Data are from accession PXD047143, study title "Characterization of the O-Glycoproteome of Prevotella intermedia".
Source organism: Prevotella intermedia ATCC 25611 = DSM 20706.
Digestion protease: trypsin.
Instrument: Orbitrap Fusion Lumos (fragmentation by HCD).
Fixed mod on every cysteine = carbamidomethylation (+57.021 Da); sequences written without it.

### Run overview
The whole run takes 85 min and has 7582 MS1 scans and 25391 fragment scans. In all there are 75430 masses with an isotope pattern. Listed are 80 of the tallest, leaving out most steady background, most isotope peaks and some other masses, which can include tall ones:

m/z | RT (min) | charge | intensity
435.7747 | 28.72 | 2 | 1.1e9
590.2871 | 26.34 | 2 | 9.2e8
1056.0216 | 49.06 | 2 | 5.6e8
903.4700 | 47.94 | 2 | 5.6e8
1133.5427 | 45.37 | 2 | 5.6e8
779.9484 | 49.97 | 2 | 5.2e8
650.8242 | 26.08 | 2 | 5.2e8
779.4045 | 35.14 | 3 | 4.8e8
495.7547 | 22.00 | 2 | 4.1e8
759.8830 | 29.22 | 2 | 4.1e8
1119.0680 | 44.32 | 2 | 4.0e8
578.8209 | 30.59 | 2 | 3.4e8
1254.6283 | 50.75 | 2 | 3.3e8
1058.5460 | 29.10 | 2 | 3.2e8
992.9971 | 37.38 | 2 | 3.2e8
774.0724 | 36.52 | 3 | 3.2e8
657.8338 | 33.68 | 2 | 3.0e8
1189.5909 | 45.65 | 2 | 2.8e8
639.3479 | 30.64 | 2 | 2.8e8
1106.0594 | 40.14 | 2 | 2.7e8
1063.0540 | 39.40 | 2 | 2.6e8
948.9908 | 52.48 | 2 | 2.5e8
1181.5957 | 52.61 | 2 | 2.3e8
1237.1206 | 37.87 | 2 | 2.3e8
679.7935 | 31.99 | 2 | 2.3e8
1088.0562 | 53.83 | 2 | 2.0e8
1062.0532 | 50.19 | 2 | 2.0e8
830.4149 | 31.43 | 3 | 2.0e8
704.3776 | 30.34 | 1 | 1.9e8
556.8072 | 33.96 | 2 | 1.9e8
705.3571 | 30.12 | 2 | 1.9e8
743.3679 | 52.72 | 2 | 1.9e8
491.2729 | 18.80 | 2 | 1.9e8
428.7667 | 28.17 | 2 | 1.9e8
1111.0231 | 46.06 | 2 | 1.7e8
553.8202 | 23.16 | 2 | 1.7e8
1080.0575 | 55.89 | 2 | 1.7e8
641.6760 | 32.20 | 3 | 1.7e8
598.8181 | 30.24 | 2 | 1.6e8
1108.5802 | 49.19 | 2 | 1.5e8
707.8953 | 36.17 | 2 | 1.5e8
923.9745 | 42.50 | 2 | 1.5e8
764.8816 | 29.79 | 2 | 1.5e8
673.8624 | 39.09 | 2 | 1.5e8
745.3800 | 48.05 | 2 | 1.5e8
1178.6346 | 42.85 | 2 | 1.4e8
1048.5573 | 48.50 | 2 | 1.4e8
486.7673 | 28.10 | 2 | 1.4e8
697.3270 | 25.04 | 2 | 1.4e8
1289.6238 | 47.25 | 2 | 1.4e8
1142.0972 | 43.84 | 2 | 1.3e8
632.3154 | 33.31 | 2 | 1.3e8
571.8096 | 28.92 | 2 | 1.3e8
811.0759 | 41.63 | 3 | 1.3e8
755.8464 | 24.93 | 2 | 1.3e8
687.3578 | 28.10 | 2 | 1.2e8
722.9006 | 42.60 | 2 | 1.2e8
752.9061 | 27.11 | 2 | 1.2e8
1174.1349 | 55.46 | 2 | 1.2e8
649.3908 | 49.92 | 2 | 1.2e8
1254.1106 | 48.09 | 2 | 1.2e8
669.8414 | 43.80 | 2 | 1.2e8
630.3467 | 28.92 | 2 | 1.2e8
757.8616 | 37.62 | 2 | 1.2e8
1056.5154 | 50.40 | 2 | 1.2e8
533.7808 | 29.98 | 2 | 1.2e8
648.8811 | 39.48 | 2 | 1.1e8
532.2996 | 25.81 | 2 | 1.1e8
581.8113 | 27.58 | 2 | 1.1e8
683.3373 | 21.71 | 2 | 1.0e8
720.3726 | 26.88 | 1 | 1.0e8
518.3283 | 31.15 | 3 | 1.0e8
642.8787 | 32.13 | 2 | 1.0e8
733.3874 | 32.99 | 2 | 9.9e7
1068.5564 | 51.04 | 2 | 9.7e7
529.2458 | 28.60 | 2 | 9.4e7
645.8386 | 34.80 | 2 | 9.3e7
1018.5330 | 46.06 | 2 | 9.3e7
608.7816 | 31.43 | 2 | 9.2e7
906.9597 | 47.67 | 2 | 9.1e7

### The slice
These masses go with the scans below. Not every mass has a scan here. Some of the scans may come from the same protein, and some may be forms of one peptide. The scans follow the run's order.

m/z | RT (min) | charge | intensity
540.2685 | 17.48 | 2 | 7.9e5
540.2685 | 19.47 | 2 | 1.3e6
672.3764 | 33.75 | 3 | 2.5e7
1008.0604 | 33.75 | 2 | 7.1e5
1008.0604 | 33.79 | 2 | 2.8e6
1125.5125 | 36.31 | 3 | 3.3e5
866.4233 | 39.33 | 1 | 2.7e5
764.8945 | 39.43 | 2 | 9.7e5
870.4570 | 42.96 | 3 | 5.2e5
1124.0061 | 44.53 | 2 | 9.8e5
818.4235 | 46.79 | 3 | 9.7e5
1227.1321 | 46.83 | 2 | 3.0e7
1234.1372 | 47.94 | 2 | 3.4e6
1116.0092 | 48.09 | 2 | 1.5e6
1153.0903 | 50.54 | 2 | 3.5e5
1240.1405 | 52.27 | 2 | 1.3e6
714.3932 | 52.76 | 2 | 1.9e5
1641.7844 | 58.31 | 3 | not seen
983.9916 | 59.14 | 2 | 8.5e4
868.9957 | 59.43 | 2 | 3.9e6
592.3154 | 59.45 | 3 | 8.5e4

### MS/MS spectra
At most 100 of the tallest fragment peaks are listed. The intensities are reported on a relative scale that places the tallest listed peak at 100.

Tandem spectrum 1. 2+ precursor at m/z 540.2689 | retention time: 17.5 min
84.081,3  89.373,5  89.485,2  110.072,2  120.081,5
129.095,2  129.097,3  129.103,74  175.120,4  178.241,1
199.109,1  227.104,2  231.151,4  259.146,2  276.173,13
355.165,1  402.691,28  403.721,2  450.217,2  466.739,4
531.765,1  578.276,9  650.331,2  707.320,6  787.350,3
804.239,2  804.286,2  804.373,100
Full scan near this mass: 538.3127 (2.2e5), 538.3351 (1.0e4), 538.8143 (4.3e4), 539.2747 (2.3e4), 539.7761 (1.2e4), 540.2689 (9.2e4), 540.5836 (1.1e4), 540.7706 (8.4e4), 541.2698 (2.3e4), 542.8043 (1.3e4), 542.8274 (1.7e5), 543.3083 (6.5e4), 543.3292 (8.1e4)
Ions assigned: no ion series assigned
Matches: unassigned

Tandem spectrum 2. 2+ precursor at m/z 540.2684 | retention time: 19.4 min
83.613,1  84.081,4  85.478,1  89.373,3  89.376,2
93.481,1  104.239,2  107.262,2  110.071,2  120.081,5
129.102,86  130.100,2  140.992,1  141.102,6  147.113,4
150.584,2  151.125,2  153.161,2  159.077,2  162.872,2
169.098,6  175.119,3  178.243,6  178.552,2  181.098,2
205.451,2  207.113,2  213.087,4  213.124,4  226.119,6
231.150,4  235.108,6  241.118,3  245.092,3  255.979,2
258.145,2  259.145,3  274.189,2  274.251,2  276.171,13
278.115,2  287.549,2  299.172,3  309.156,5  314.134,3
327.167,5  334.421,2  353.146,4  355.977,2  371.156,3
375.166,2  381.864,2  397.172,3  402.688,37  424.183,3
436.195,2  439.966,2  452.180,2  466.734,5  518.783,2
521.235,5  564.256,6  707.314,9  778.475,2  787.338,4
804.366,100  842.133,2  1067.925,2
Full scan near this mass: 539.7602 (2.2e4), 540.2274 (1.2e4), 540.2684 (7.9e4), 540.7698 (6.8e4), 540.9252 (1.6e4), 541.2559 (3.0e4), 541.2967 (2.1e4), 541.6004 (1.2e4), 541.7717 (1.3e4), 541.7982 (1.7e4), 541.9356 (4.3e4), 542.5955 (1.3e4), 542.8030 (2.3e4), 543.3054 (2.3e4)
Ions assigned:
  84.081 imm K-NH3
  120.081 imm F
  175.119 y1+
  213.124 int PE(+14.02)-CO
  241.118 int PE(+14.02)
  259.145 b2-NH3+
  276.171 b2+
  402.688 b6++
  436.195 y3+
  466.734 y7++
  564.256 y4+
  707.314 y5+
  787.338 b6-NH3+
  804.366 b6+
Matches:
#1 FKPE(+14.02)QCTR - very likely, 90%

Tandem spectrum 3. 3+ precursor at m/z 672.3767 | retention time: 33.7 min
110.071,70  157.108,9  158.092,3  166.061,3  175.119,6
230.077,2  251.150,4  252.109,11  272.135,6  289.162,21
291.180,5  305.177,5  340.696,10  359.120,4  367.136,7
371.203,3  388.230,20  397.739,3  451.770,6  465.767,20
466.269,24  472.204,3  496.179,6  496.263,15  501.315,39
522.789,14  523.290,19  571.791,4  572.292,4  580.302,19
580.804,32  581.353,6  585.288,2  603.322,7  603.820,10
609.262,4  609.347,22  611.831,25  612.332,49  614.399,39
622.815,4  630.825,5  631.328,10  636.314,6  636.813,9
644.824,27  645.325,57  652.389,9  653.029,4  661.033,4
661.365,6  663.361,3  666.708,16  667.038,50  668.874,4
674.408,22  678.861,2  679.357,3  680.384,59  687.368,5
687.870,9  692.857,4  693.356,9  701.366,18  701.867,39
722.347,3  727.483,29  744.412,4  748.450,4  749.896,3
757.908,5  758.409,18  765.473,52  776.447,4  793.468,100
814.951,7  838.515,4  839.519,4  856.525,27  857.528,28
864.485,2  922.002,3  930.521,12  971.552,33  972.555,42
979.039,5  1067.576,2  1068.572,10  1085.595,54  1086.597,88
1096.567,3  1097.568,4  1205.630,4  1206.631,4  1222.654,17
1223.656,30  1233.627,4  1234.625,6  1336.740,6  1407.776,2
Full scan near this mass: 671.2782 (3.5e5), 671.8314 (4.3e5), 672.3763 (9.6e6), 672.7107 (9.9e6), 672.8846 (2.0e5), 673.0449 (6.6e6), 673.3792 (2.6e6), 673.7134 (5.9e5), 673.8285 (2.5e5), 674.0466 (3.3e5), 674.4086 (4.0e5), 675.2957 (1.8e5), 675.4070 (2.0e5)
Ions assigned:
  110.071 imm H
  157.108 y1-H2O+
  158.092 y1-NH3+
  175.119 y1+
  230.077 int ND
  251.150 int IH
  252.109 int HN
  272.135 y3-NH3+
  289.162 y3+
  305.177 b6++
  340.696 b7++
  359.120 int NDE
  367.136 int HND
  371.203 y4-NH3+
  388.230 y4+
  465.767 b9++
  466.269 b9++ iso1
  472.204 int NDEL
  496.179 int HNDE
  496.263 b5+
  501.315 y5+
  522.789 b10++
  571.791 b11-NH3++
  572.292 b11-NH3++ iso1
  580.302 b11++
  581.353 a6+
  603.322 y11-NH3++
  603.820 y11-NH3++ iso1
  609.347 b6+
  611.831 y11++
  614.399 y6+
  636.314 b12-NH3++
  636.813 b12-NH3++ iso1
  644.824 b12++
  652.389 a7+
  663.361 b7-NH3+
  666.708 precursor-NH3+++
  680.384 b7+
  692.857 b13-NH3++
  701.366 b13++
  727.483 y7+
  757.908 b14++
  765.473 a8+
  776.447 b8-NH3+
  793.468 b8+
  838.515 y8-H2O+
  839.519 y8-H2O+ iso1
  856.525 y8+
  857.528 y8+ iso1
  930.521 b9+
  971.552 y9+
  1067.576 y10-H2O+
  1068.572 y10-NH3+
  1085.595 y10+
  1205.630 y11-NH3+
  1206.631 y11-NH3+ iso1
  1222.654 y11+
Matches:
#1 RPAGNIAIHNDELILVGGR - near certain, 99%

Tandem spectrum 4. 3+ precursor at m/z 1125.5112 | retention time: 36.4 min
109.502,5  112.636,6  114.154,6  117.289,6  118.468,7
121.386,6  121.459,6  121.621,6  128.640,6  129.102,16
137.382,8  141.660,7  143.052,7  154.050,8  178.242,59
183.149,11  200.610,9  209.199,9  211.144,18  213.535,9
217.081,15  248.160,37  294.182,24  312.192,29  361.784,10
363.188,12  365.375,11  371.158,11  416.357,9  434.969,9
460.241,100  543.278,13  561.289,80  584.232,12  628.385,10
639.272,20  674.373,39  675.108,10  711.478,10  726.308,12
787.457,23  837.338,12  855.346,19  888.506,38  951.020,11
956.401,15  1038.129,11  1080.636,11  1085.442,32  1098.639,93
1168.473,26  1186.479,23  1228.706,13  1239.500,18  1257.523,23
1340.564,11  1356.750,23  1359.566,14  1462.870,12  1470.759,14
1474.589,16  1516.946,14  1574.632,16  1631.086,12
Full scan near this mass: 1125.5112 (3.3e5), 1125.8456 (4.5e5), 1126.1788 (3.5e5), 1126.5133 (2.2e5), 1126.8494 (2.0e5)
Ions assigned:
  129.102 y1-H2O+
  183.149 int PI-CO
  211.144 int PI
  217.081 int SE
  248.160 y2+
  294.182 int PIT-H2O
  312.192 int PIT
  363.188 y3+
  460.241 y4+
  543.278 y5-H2O+
  561.289 y5+
  639.272 b6+
  674.373 y6+
  726.308 b7+
  787.457 y7+
  837.338 b8-H2O+
  855.346 b8+
  888.506 y8+
  956.401 b9+
  1080.636 y10-H2O+
  1085.442 b10+
  1098.639 y10+
  1168.473 b11-H2O+
  1186.479 b11+
  1239.500 b12-H2O+
  1257.523 b12+
  1340.564 b13-H2O+
  1470.759 y14+
  1574.632 b15+
Matches:
#1 ATEEAHSETETATDTNSEDGAEPITIITPDTK - near certain, 99%

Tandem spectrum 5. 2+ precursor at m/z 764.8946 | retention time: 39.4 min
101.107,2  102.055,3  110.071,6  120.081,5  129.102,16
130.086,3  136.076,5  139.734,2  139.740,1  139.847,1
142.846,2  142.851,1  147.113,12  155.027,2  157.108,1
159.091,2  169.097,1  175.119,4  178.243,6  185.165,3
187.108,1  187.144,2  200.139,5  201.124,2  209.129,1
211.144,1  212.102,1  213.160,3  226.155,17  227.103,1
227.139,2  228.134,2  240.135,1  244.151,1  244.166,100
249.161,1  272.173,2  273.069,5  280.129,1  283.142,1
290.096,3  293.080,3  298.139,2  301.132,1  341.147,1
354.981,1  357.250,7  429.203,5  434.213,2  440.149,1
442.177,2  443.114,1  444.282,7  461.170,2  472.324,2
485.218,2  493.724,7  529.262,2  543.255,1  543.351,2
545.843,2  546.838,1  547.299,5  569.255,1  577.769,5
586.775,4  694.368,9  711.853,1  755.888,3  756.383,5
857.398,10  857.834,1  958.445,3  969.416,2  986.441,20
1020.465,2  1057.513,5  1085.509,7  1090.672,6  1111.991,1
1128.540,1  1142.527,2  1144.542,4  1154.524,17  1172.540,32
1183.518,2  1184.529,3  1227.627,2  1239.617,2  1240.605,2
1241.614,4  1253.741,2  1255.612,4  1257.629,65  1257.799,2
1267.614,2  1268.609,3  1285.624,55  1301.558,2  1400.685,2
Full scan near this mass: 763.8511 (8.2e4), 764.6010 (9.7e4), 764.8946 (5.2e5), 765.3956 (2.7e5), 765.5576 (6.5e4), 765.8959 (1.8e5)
Ions assigned:
  101.107 imm K
  102.055 imm E
  120.081 imm F
  129.102 y1-H2O+
  130.086 y1-NH3+
  136.076 imm Y
  147.113 y1+
  169.097 int VS-H2O
  187.108 int VS
  200.139 int NL-CO
  201.124 int SL
  211.144 int LP
  226.155 y2-H2O+
  227.139 y2-NH3+
  228.134 int NL
  244.166 y2+
  293.080 int M(+31.99)E
  357.250 y3+
  429.203 b6++
  434.213 b3+
  440.149 int FM(+31.99)E
  444.282 y4+
  493.724 b7++
  543.255 b8++
  543.351 y5+
  547.299 b4+
  577.769 b9-H2O++
  586.775 b9++
  694.368 b5+
  755.888 precursor-H2O++
  756.383 precursor-NH3++
  857.398 b6+
  958.445 a7+
  969.416 b7-NH3+
  986.441 b7+
  1057.513 a8+
  1085.509 b8+
  1144.542 a9+
  1154.524 b9-H2O+
  1172.540 b9+
  1257.629 a10+
  1267.614 b10-H2O+
  1268.609 b10-NH3+
  1285.624 b10+
Matches:
#1 RYNLFM(+31.99)EVSLPK - very likely, 90%

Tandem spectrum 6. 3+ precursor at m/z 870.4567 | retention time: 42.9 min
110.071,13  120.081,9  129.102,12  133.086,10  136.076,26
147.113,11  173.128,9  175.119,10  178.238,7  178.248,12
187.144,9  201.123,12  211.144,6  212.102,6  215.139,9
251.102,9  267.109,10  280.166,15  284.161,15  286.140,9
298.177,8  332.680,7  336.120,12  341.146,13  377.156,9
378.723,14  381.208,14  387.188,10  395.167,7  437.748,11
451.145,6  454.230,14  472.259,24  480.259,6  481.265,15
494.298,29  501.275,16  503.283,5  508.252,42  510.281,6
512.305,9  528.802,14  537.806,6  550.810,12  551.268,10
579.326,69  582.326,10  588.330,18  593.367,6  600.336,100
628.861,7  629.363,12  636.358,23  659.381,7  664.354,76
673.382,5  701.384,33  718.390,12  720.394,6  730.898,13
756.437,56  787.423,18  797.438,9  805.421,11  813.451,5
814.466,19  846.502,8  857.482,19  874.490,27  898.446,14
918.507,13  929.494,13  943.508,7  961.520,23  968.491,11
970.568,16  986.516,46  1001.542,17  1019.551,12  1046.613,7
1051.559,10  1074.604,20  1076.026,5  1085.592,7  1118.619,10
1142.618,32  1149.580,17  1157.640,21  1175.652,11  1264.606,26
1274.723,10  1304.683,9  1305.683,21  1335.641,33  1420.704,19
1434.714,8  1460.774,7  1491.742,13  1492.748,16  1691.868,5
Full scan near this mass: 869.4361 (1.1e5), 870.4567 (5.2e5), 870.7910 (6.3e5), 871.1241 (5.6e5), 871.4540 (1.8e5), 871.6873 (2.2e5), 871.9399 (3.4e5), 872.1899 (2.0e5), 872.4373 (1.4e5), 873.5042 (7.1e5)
Ions assigned:
  110.071 imm H
  129.102 y1-H2O+
  136.076 imm Y
  147.113 y1+
  173.128 int LS-CO
  187.144 int LT-CO
  201.123 int LS
  211.144 int IP
  212.102 int PGG
  215.139 int LT
  267.109 int HE
  280.166 int PLS-H2O
  286.140 int VAD
  298.177 int PLS
  332.680 b5++
  336.120 int DYG
  341.146 int PGGE
  377.156 int HEQ-H2O
  381.208 b6++
  387.188 int TVAD
  395.167 int HEQ
  437.748 b7++
  451.145 int DYGD
  454.230 int PGGEL
  472.259 b8-H2O++
  481.265 b8++
  503.283 y5+
  508.252 int HEQI
  512.305 int PLSLT
  528.802 b9-H2O++
  537.806 b9++
  551.268 b4+
  579.326 b10-H2O++
  582.326 y6-H2O+
  588.330 b10++
  600.336 y6+
  628.861 b11-H2O++
  636.358 a5+
  664.354 b5+
  673.382 b12++
  701.384 y7+
  730.898 b13++
  797.438 y8-NH3+
  814.466 y8+
  874.490 b7+
  898.446 b16++
  929.494 y9+
  943.508 b8-H2O+
  961.520 b8+
  986.516 y10+
  1046.613 a9+
  1074.604 b9+
  1149.580 y11+
  1157.640 b10-H2O+
  1175.652 b10+
  1264.606 y12+
  1274.723 b11+
  1335.641 y13+
  1434.714 y14+
  1460.774 b13+
Matches:
#1 RHEQIPLSLTVADYGDLTPGGELK - near certain, 99%

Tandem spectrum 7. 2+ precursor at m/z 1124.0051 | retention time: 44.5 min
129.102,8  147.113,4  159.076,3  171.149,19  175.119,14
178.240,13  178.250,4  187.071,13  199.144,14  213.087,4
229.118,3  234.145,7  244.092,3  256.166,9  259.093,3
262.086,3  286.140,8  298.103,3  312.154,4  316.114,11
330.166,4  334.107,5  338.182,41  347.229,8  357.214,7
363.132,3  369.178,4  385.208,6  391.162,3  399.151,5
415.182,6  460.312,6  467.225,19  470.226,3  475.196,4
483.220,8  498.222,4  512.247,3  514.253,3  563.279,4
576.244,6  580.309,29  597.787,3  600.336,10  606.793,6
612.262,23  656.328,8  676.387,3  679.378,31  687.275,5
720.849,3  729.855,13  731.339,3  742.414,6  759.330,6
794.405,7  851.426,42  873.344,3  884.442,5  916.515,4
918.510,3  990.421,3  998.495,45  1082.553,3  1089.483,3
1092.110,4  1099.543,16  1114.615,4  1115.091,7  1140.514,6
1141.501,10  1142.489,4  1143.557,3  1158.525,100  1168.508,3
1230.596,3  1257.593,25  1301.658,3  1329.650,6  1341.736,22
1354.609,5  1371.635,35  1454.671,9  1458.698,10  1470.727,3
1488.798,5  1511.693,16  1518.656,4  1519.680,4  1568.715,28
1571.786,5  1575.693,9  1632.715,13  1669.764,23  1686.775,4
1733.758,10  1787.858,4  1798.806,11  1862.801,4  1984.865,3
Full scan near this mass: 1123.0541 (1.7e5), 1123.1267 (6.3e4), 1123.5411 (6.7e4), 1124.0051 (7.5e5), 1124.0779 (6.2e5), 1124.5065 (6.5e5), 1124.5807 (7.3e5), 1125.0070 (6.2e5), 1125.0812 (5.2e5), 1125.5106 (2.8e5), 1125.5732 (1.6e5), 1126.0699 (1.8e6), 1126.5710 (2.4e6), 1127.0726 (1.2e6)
Ions assigned:
  159.076 int TG
  171.149 a2+
  175.119 y1+
  187.071 int GE
  199.144 b2+
  256.166 b3+
  259.093 int EE
  262.086 int M(+15.99)N
  286.140 int VGE
  298.103 int GEE-H2O
  316.114 int GEE
  338.182 y2+
  357.214 a4+
  363.132 int TGGM(+15.99)
  385.208 b4+
  415.182 int VGEE
  467.225 y3+
  514.253 b5+
  563.279 y4-NH3+
  580.309 y4+
  679.378 y5+
  794.405 y6+
  851.426 y7+
  990.421 b10+
  998.495 y8+
  1089.483 b11+
  1140.514 y9-H2O+
  1141.501 y9-NH3+
  1158.525 y9+
  1257.593 y10+
  1354.609 y11-NH3+
  1371.635 y11+
  1454.671 y12-CH4SO+
  1511.693 y13-CH4SO+
  1568.715 y14-CH4SO+
  1575.693 y13+
  1632.715 y14+
  1669.764 y15-CH4SO+
  1733.758 y15+
  1798.806 y16-CH4SO+
  1862.801 y16+
  1984.865 y18-CH4SO+
Matches:
#1 VVGEETGGM(+15.99)NVCFGDVLEYR - near certain, 99%

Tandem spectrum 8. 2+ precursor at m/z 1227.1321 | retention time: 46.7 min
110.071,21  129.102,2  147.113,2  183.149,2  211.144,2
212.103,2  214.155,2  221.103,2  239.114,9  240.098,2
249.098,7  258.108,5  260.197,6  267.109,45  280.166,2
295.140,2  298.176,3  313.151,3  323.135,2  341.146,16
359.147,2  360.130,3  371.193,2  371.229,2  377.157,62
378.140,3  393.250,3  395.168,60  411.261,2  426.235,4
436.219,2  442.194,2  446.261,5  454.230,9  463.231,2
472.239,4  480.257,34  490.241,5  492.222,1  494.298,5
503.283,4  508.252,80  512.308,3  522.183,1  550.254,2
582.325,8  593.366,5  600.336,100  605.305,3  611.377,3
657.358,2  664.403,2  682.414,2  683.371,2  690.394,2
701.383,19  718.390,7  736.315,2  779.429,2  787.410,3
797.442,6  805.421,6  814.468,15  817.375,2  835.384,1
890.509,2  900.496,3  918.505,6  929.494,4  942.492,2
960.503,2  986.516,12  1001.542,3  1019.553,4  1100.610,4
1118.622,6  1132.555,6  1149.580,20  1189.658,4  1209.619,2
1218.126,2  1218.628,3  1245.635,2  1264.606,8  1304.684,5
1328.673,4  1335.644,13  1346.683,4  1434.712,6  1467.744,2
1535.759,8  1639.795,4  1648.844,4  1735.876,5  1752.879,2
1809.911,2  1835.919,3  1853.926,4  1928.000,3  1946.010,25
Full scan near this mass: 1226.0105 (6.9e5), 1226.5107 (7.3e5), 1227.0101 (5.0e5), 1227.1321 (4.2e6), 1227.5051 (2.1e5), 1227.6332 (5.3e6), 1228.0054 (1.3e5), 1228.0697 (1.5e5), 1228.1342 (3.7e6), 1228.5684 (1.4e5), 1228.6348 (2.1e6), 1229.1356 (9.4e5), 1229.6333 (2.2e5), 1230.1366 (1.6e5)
Compared with scan 6, the neutral mass is about 156.10 Da lighter. The peaks in common include scan 6's y7+, y8+, y9+, y10+, y11+, y12+, y13+ and y14+. Moved by the same mass: scan 6's b4+ to 395.168 (b3+ here), b5+ to 508.252 (b4+ here), b7+ to 718.390 (b6+ here), b8+ to 805.421 (b7+ here), b9+ to 918.505 (b8+ here).
Ions assigned:
  110.071 imm H
  129.102 y1-H2O+
  147.113 y1+
  183.149 int IP-CO
  211.144 int IP
  212.103 int PGG
  239.114 a2+
  240.098 int EQ-H2O
  249.098 b2-H2O+
  258.108 int EQ
  260.197 y2+
  267.109 b2+
  280.166 int PLS-H2O
  298.176 int PLS
  313.151 int TPGG
  341.146 int PGGE
  371.193 int EQI
  371.229 y3-H2O+
  377.157 b3-H2O+
  378.140 b3-NH3+
  395.168 b3+
  411.261 int IPLS
  446.261 y4+
  454.230 int PGGEL
  480.257 a4+
  490.241 b4-H2O+
  503.283 y5+
  508.252 b4+
  512.308 int PLSLT
  582.325 y6-H2O+
  600.336 y6+
  605.305 b5+
  611.377 int PLSLTV
  683.371 y7-H2O+
  690.394 a6+
  701.383 y7+
  718.390 b6+
  787.410 b7-H2O+
  797.442 y8-NH3+
  805.421 b7+
  814.468 y8+
  890.509 a8+
  900.496 b8-H2O+
  918.505 b8+
  929.494 y9+
  986.516 y10+
  1001.542 b9-H2O+
  1019.553 b9+
  1100.610 b10-H2O+
  1118.622 b10+
  1132.555 y11-NH3+
  1149.580 y11+
  1189.658 b11+
  1218.126 precursor-H2O++
  1218.628 precursor-NH3++
  1264.606 y12+
  1304.684 b12+
  1335.644 y13+
  1434.712 y14+
  1467.744 b13+
  1535.759 y15+
  1639.795 b15+
  1648.844 y16+
  1735.876 y17+
  1752.879 b16+
  1835.919 b17-H2O+
  1853.926 b17+
  1928.000 y19-H2O+
  1946.010 y19+
Matches:
#1 HEQIPLSLTVADYGDLTPGGELK - near certain, 99%

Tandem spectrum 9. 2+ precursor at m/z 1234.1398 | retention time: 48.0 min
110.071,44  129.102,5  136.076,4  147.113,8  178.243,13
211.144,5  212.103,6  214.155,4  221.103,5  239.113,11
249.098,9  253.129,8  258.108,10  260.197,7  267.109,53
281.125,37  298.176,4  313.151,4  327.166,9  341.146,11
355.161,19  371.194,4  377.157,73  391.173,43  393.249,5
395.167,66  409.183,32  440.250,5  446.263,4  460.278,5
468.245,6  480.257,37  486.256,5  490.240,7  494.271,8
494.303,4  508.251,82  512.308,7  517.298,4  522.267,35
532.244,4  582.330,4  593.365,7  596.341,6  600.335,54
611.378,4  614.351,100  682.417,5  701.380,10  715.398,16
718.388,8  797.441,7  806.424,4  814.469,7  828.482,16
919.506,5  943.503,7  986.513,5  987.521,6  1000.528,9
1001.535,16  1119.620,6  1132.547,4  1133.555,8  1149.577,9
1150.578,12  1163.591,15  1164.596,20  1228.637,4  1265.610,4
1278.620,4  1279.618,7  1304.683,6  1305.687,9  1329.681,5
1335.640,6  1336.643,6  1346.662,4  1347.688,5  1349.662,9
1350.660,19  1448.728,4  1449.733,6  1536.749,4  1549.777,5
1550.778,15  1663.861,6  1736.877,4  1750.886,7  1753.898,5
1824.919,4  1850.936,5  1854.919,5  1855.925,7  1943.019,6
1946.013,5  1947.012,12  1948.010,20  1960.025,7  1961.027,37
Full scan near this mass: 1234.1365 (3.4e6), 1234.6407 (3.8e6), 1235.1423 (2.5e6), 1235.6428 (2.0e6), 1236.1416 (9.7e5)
Against scan 8, the neutral mass is about 14.02 Da heavier. Recurring here: scan 8's b2+, b3+, b4+, b6+, b12+, y1+ and y2+. Shifted by that mass: scan 8's y4+ to 460.278, y5+ to 517.298, y6+ to 614.351, y7+ to 715.398, y8+ to 828.482.
Ions assigned:
  110.071 imm H
  129.102 y1-H2O+
  136.076 imm Y
  147.113 y1+
  211.144 int IP
  212.103 int PGG
  239.113 a2+
  249.098 b2-H2O+
  258.108 int EQ
  260.197 y2+
  267.109 b2+
  298.176 int PLS
  313.151 int TPGG
  355.161 int PGGE(+14.02)
  371.194 int EQI
  377.157 b3-H2O+
  395.167 b3+
  460.278 y4+
  468.245 int EQIP
  480.257 a4+
  490.240 b4-H2O+
  508.251 b4+
  512.308 int PLSLT
  517.298 y5+
  596.341 y6-H2O+
  611.378 int PLSLTV
  614.351 y6+
  715.398 y7+
  718.388 b6+
  828.482 y8+
  943.503 y9+
  1000.528 y10+
  1001.535 b9-H2O+
  1163.591 y11+
  1164.596 y11+ iso1
  1278.620 y12+
  1304.683 b12+
  1305.687 b12+ iso1
  1349.662 y13+
  1448.728 y14+
  1449.733 b13-H2O+
  1549.777 y15+
  1960.025 y19+
Matches:
#1 HEQIPLSLTVADYGDLTPGGE(+14.02)LK - very likely, 85%

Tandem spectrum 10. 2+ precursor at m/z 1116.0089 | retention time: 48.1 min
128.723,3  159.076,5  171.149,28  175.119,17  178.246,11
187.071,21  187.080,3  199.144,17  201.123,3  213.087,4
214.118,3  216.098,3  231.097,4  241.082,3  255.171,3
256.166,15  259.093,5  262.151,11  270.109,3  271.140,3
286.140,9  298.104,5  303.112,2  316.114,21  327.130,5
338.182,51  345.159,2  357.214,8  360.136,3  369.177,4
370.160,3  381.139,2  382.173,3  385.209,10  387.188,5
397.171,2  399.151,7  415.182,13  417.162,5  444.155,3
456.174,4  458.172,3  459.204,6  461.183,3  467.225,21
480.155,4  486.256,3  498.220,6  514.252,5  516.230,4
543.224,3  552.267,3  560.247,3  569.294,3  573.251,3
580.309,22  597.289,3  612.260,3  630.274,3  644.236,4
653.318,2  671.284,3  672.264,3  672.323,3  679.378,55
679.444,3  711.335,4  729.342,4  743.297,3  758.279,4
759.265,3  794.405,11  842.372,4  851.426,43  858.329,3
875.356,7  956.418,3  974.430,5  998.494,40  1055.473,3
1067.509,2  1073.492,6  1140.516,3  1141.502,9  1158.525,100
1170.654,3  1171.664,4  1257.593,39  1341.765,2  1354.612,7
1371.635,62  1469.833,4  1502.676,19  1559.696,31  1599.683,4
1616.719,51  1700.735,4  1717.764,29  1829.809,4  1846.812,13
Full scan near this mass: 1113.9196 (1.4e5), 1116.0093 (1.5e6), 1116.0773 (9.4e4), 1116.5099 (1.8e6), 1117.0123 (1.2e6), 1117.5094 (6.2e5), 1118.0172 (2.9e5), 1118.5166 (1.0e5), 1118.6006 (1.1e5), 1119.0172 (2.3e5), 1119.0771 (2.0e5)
Compared with scan 7, this peptide measures about 15.99 Da lighter. Recurring here: scan 7's y4+, y5+, y6+, y7+, y8+, y9+, y10+ and y11+. Shifted by that mass: scan 7's b10+ to 974.430, b11+ to 1073.492, y13+ to 1559.696, y14+ to 1616.719, y15+ to 1717.764.
Ions assigned:
  159.076 int TG
  171.149 a2+
  175.119 y1+
  187.071 int GE
  199.144 b2+
  213.087 int ET-H2O
  214.118 int NV
  216.098 int TGG
  231.097 int ET
  241.082 int EE-H2O
  256.166 b3+
  259.093 int EE
  286.140 int VGE
  298.104 int GEE-H2O
  303.112 int GMN
  316.114 int GEE
  338.182 y2+
  345.159 int MNV
  357.214 a4+
  360.136 int GGMN
  385.209 b4+
  415.182 int VGEE
  417.162 int GEET
  467.225 y3+
  480.155 int CFGD
  486.256 a5+
  514.252 b5+
  580.309 y4+
  597.289 b6-H2O+
  672.323 b7+
  679.378 y5+
  711.335 b8-H2O+
  729.342 b8+
  794.405 y6+
  842.372 b9-H2O+
  851.426 y7+
  956.418 b10-H2O+
  974.430 b10+
  998.494 y8+
  1055.473 b11-H2O+
  1073.492 b11+
  1140.516 y9-H2O+
  1141.502 y9-NH3+
  1158.525 y9+
  1257.593 y10+
  1354.612 y11-NH3+
  1371.635 y11+
  1502.676 y12+
  1559.696 y13+
  1599.683 y14-NH3+
  1616.719 y14+
  1700.735 y15-NH3+
  1717.764 y15+
  1846.812 y16+
Matches:
#1 VVGEETGGMNVCFGDVLEYR - near certain, 99%

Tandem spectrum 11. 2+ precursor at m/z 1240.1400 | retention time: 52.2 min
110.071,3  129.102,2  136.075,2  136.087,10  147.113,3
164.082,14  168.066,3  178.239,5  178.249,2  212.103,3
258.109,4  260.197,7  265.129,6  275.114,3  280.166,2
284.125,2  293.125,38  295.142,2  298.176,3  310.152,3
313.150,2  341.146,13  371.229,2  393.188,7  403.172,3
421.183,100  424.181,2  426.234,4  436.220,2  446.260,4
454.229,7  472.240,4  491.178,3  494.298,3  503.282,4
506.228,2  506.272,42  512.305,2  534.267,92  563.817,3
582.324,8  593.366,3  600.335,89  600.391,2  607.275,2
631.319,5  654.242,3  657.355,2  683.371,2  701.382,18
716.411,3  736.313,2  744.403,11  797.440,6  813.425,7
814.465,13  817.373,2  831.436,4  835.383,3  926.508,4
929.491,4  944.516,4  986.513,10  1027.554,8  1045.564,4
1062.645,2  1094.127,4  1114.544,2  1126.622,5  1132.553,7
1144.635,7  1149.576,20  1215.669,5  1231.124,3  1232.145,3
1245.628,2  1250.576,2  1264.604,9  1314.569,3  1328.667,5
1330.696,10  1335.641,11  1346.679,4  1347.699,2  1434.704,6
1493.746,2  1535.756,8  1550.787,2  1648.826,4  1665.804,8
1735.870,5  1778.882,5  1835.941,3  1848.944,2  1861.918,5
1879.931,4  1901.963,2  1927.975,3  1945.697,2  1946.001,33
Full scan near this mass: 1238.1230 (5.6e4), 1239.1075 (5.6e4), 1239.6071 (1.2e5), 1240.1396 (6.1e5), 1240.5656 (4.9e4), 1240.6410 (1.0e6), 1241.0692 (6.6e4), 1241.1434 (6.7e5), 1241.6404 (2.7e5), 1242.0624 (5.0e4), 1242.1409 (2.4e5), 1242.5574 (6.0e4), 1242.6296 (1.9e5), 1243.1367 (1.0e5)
Relative to scan 8, this peptide measures about 26.02 Da heavier. Recurring here: that scan's y11+, y12+, y13+, y14+, y15+, y16+, y17+ and y19+. Shifted by that mass: that scan's b2+ to 293.125, b3+ to 421.183, b4+ to 534.267, b5+ to 631.319, b6+ to 744.403.
Ions assigned:
  110.071 imm H
  129.102 y1-H2O+
  136.075 imm Y
  136.087 a1+
  147.113 y1+
  164.082 b1+
  212.103 int PGG
  258.109 int EQ
  260.197 y2+
  265.129 a2+
  275.114 b2-H2O+
  280.166 int PLS-H2O
  293.125 b2+
  298.176 int PLS
  313.150 int TPGG
  341.146 int PGGE
  371.229 y3-H2O+
  393.188 a3+
  403.172 b3-H2O+
  421.183 b3+
  446.260 y4+
  454.229 int PGGEL
  503.282 y5+
  506.272 a4+
  512.305 int PLSLT
  534.267 b4+
  582.324 y6-H2O+
  600.335 y6+
  631.319 b5+
  683.371 y7-H2O+
  701.382 y7+
  716.411 a6+
  744.403 b6+
  797.440 y8-NH3+
  813.425 b7-H2O+
  814.465 y8+
  831.436 b7+
  926.508 b8-H2O+
  929.491 y9+
  944.516 b8+
  986.513 y10+
  1027.554 b9-H2O+
  1045.564 b9+
  1126.622 b10-H2O+
  1132.553 y11-NH3+
  1144.635 b10+
  1149.576 y11+
  1215.669 b11+
  1231.124 precursor-H2O++
  1264.604 y12+
  1330.696 b12+
  1335.641 y13+
  1434.704 y14+
  1535.756 y15+
  1550.787 b14+
  1648.826 y16+
  1665.804 b15+
  1735.870 y17+
  1778.882 b16+
  1848.944 y18+
  1861.918 b17-H2O+
  1879.931 b17+
  1946.001 y19+
Matches:
#1 (+26.02)-HEQIPLSLTVADYGDLTPGGELK - likely, 80%

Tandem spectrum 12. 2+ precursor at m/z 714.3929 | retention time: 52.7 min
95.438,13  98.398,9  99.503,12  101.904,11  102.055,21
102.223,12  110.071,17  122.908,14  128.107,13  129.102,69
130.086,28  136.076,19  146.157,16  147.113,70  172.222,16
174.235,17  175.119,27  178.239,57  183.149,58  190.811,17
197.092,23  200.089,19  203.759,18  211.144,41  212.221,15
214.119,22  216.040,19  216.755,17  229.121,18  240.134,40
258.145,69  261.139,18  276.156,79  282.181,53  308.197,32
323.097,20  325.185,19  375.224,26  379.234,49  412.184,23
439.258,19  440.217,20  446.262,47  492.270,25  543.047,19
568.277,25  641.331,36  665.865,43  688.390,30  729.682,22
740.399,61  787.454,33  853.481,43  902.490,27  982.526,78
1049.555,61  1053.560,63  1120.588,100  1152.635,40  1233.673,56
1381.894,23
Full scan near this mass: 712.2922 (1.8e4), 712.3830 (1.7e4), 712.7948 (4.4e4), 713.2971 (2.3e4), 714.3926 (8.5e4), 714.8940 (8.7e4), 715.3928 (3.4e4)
Ions assigned:
  102.055 imm E
  129.102 y1-H2O+
  130.086 y1-NH3+
  147.113 y1+
  183.149 int PL-CO
  211.144 int PL
  258.145 y2-H2O+
  276.156 y2+
  282.181 int PLA
  308.197 b3+
  375.224 y3+
  379.234 b4+
  446.262 y4+
  641.331 b6+
  665.865 y12++
  688.390 y6+
  740.399 b7+
  787.454 y7+
  853.481 b8+
  902.490 y8+
  982.526 b9+
  1049.555 y9+
  1053.560 b10+
  1120.588 y10+
  1152.635 b11+
  1233.673 y11+
Matches:
#1 PPLAFDVLEAVEK - near certain, 99%

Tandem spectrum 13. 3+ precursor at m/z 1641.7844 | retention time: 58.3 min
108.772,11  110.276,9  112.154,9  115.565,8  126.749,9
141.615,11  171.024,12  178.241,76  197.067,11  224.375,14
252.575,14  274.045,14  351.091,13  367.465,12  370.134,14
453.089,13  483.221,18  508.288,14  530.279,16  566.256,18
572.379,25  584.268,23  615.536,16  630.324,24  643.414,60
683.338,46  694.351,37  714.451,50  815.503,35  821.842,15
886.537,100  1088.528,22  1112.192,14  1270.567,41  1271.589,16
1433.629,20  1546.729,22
Ions assigned: no ion series assigned
Matches: no confident match

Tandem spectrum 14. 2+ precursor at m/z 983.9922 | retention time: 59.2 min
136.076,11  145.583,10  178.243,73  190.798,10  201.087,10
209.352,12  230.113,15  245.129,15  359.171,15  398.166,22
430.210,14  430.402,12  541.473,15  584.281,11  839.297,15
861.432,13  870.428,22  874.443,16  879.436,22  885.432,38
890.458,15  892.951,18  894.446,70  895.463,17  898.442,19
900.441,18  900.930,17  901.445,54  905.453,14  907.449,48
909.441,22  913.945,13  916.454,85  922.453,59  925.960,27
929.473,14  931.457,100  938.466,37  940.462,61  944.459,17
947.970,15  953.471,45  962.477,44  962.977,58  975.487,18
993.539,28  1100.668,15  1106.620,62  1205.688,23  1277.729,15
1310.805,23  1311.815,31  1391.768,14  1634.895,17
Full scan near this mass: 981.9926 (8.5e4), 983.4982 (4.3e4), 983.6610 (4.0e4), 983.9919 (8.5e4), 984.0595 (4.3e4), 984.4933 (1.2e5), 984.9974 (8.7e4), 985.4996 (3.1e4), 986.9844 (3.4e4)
Ions assigned: no ion series assigned
Matches: unassigned

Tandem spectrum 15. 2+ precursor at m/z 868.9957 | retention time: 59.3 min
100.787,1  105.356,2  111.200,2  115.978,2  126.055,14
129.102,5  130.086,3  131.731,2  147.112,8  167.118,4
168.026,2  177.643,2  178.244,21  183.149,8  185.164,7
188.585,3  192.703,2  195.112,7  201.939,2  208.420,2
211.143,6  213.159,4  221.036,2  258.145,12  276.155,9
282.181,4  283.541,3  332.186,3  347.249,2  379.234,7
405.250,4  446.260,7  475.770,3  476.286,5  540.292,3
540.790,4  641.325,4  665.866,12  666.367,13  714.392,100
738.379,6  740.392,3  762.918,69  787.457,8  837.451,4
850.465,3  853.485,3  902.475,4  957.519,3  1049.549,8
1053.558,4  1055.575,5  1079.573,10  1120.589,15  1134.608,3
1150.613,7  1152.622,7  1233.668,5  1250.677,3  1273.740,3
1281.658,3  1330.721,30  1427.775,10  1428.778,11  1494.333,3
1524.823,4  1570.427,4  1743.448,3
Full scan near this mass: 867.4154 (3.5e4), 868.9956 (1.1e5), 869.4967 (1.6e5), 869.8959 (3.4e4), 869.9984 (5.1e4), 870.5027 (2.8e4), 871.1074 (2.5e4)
Against scan 12, the neutral mass is about 309.21 Da heavier. Shared peaks include that scan's y2+, y4+, y7+, y8+, y9+, y10+, y11+ and y12++.
Ions assigned:
  129.102 y1-H2O+
  130.086 y1-NH3+
  147.112 y1+
  167.118 int PP-CO
  183.149 int PL-CO
  185.164 a2+
  195.112 int PP
  211.143 int PL
  213.159 b2+
  258.145 y2-H2O+
  276.155 y2+
  282.181 int PLA
  379.234 int PPLA
  405.250 int PPPL
  446.260 y4+
  476.286 int PPPLA
  641.325 int PPLAFD
  665.866 y12++
  666.367 y12++ iso1
  714.392 y13++
  762.918 y14++
  787.457 y7+
  902.475 y8+
  1049.549 y9+
  1120.589 y10+
  1233.668 y11+
  1330.721 y12+
  1427.775 y13+
  1428.778 y13+ iso1
  1524.823 y14+
Matches:
#1 LVPPPLAFDVLEAVEK - near certain, 99%

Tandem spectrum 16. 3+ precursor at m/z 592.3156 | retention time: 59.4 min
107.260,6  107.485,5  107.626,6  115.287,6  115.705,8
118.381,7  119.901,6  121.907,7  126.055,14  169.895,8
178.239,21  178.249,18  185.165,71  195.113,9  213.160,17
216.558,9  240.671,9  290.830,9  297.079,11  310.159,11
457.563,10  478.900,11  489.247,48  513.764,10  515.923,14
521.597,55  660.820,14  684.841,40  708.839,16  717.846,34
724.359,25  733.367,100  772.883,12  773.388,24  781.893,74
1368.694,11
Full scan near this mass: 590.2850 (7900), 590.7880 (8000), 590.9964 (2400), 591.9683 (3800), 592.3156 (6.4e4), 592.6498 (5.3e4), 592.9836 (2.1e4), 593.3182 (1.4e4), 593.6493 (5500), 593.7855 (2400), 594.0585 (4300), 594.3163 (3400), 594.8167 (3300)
Ions assigned:
  185.165 a2+
  195.113 int PP
  213.160 b2+
  489.247 y13+++
  521.597 y14+++
  684.841 y12++
  724.359 y13-H2O++
  733.367 y13++
  772.883 y14-H2O++
  781.893 y14++
Matches:
#1 LVPPPLAFDVLEAVEK, carrying a calcium ion in place of two protons (+37.947 Da) at an undetermined site - toss-up, 40%

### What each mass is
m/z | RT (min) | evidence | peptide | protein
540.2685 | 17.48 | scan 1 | unlabelled | -
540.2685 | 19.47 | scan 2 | FKPE(+14.02)QCTR | fba
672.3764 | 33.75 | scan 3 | RPAGNIAIHNDELILVGGR | a variant or close relative of Uncharacterized protein (A0A2M8M971)
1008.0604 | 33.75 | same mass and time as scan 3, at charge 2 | RPAGNIAIHNDELILVGGR | a variant or close relative of Uncharacterized protein (A0A2M8M971)
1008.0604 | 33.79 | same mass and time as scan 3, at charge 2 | RPAGNIAIHNDELILVGGR | a variant or close relative of Uncharacterized protein (A0A2M8M971)
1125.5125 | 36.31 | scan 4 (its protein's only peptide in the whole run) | ATEEAHSETETATDTNSEDGAEPITIITPDTK | Diguanylate cyclase (A0A2M8TJ42) (rests on one peptide)
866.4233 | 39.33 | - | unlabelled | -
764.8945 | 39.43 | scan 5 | RYNLFM(+31.99)EVSLPK | a variant or close relative of Uncharacterized protein (A0A2M8M971)
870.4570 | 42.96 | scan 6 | RHEQIPLSLTVADYGDLTPGGELK | a variant or close relative of Uncharacterized protein (A0A2M8M971)
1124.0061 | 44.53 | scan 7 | VVGEETGGM(+15.99)NVCFGDVLEYR | Peptidase S41 (A0A2D3LN28)
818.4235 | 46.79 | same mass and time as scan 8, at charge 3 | HEQIPLSLTVADYGDLTPGGELK | a variant or close relative of Uncharacterized protein (A0A2M8M971)
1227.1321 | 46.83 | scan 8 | HEQIPLSLTVADYGDLTPGGELK | a variant or close relative of Uncharacterized protein (A0A2M8M971)
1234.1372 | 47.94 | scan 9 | HEQIPLSLTVADYGDLTPGGE(+14.02)LK | a variant or close relative of Uncharacterized protein (A0A2M8M971)
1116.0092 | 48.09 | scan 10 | VVGEETGGMNVCFGDVLEYR | Peptidase S41 (A0A2D3LN28)
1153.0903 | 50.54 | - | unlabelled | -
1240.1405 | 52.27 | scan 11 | (+26.02)-HEQIPLSLTVADYGDLTPGGELK (uncertain) | a variant or close relative of Uncharacterized protein (A0A2M8M971), if the peptide is right
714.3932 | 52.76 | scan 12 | PPLAFDVLEAVEK | fba
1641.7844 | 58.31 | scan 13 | unlabelled | -
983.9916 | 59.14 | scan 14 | unlabelled | -
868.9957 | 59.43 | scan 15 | LVPPPLAFDVLEAVEK | fba
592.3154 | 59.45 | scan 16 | LVPPPLAFDVLEAVEK plus a calcium ion in place of two protons (+37.947 Da), site not determined (only a guess) | fba, if the peptide is right

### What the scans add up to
- Scans 2, 12 and 15: 3 peptides of Fructose-1,6-bisphosphate aldolase (fba, A0A0H5B5V1). These scans cover residues 196-203 and 210-225 of its 337 residues. Scan 16 may belong here too.
- Scans 3, 5, 6, 8 and 9: 4 peptides of Uncharacterized protein (CUB97_05670, A0A2M8M971) or of its close relatives. Scan 11 may belong here too.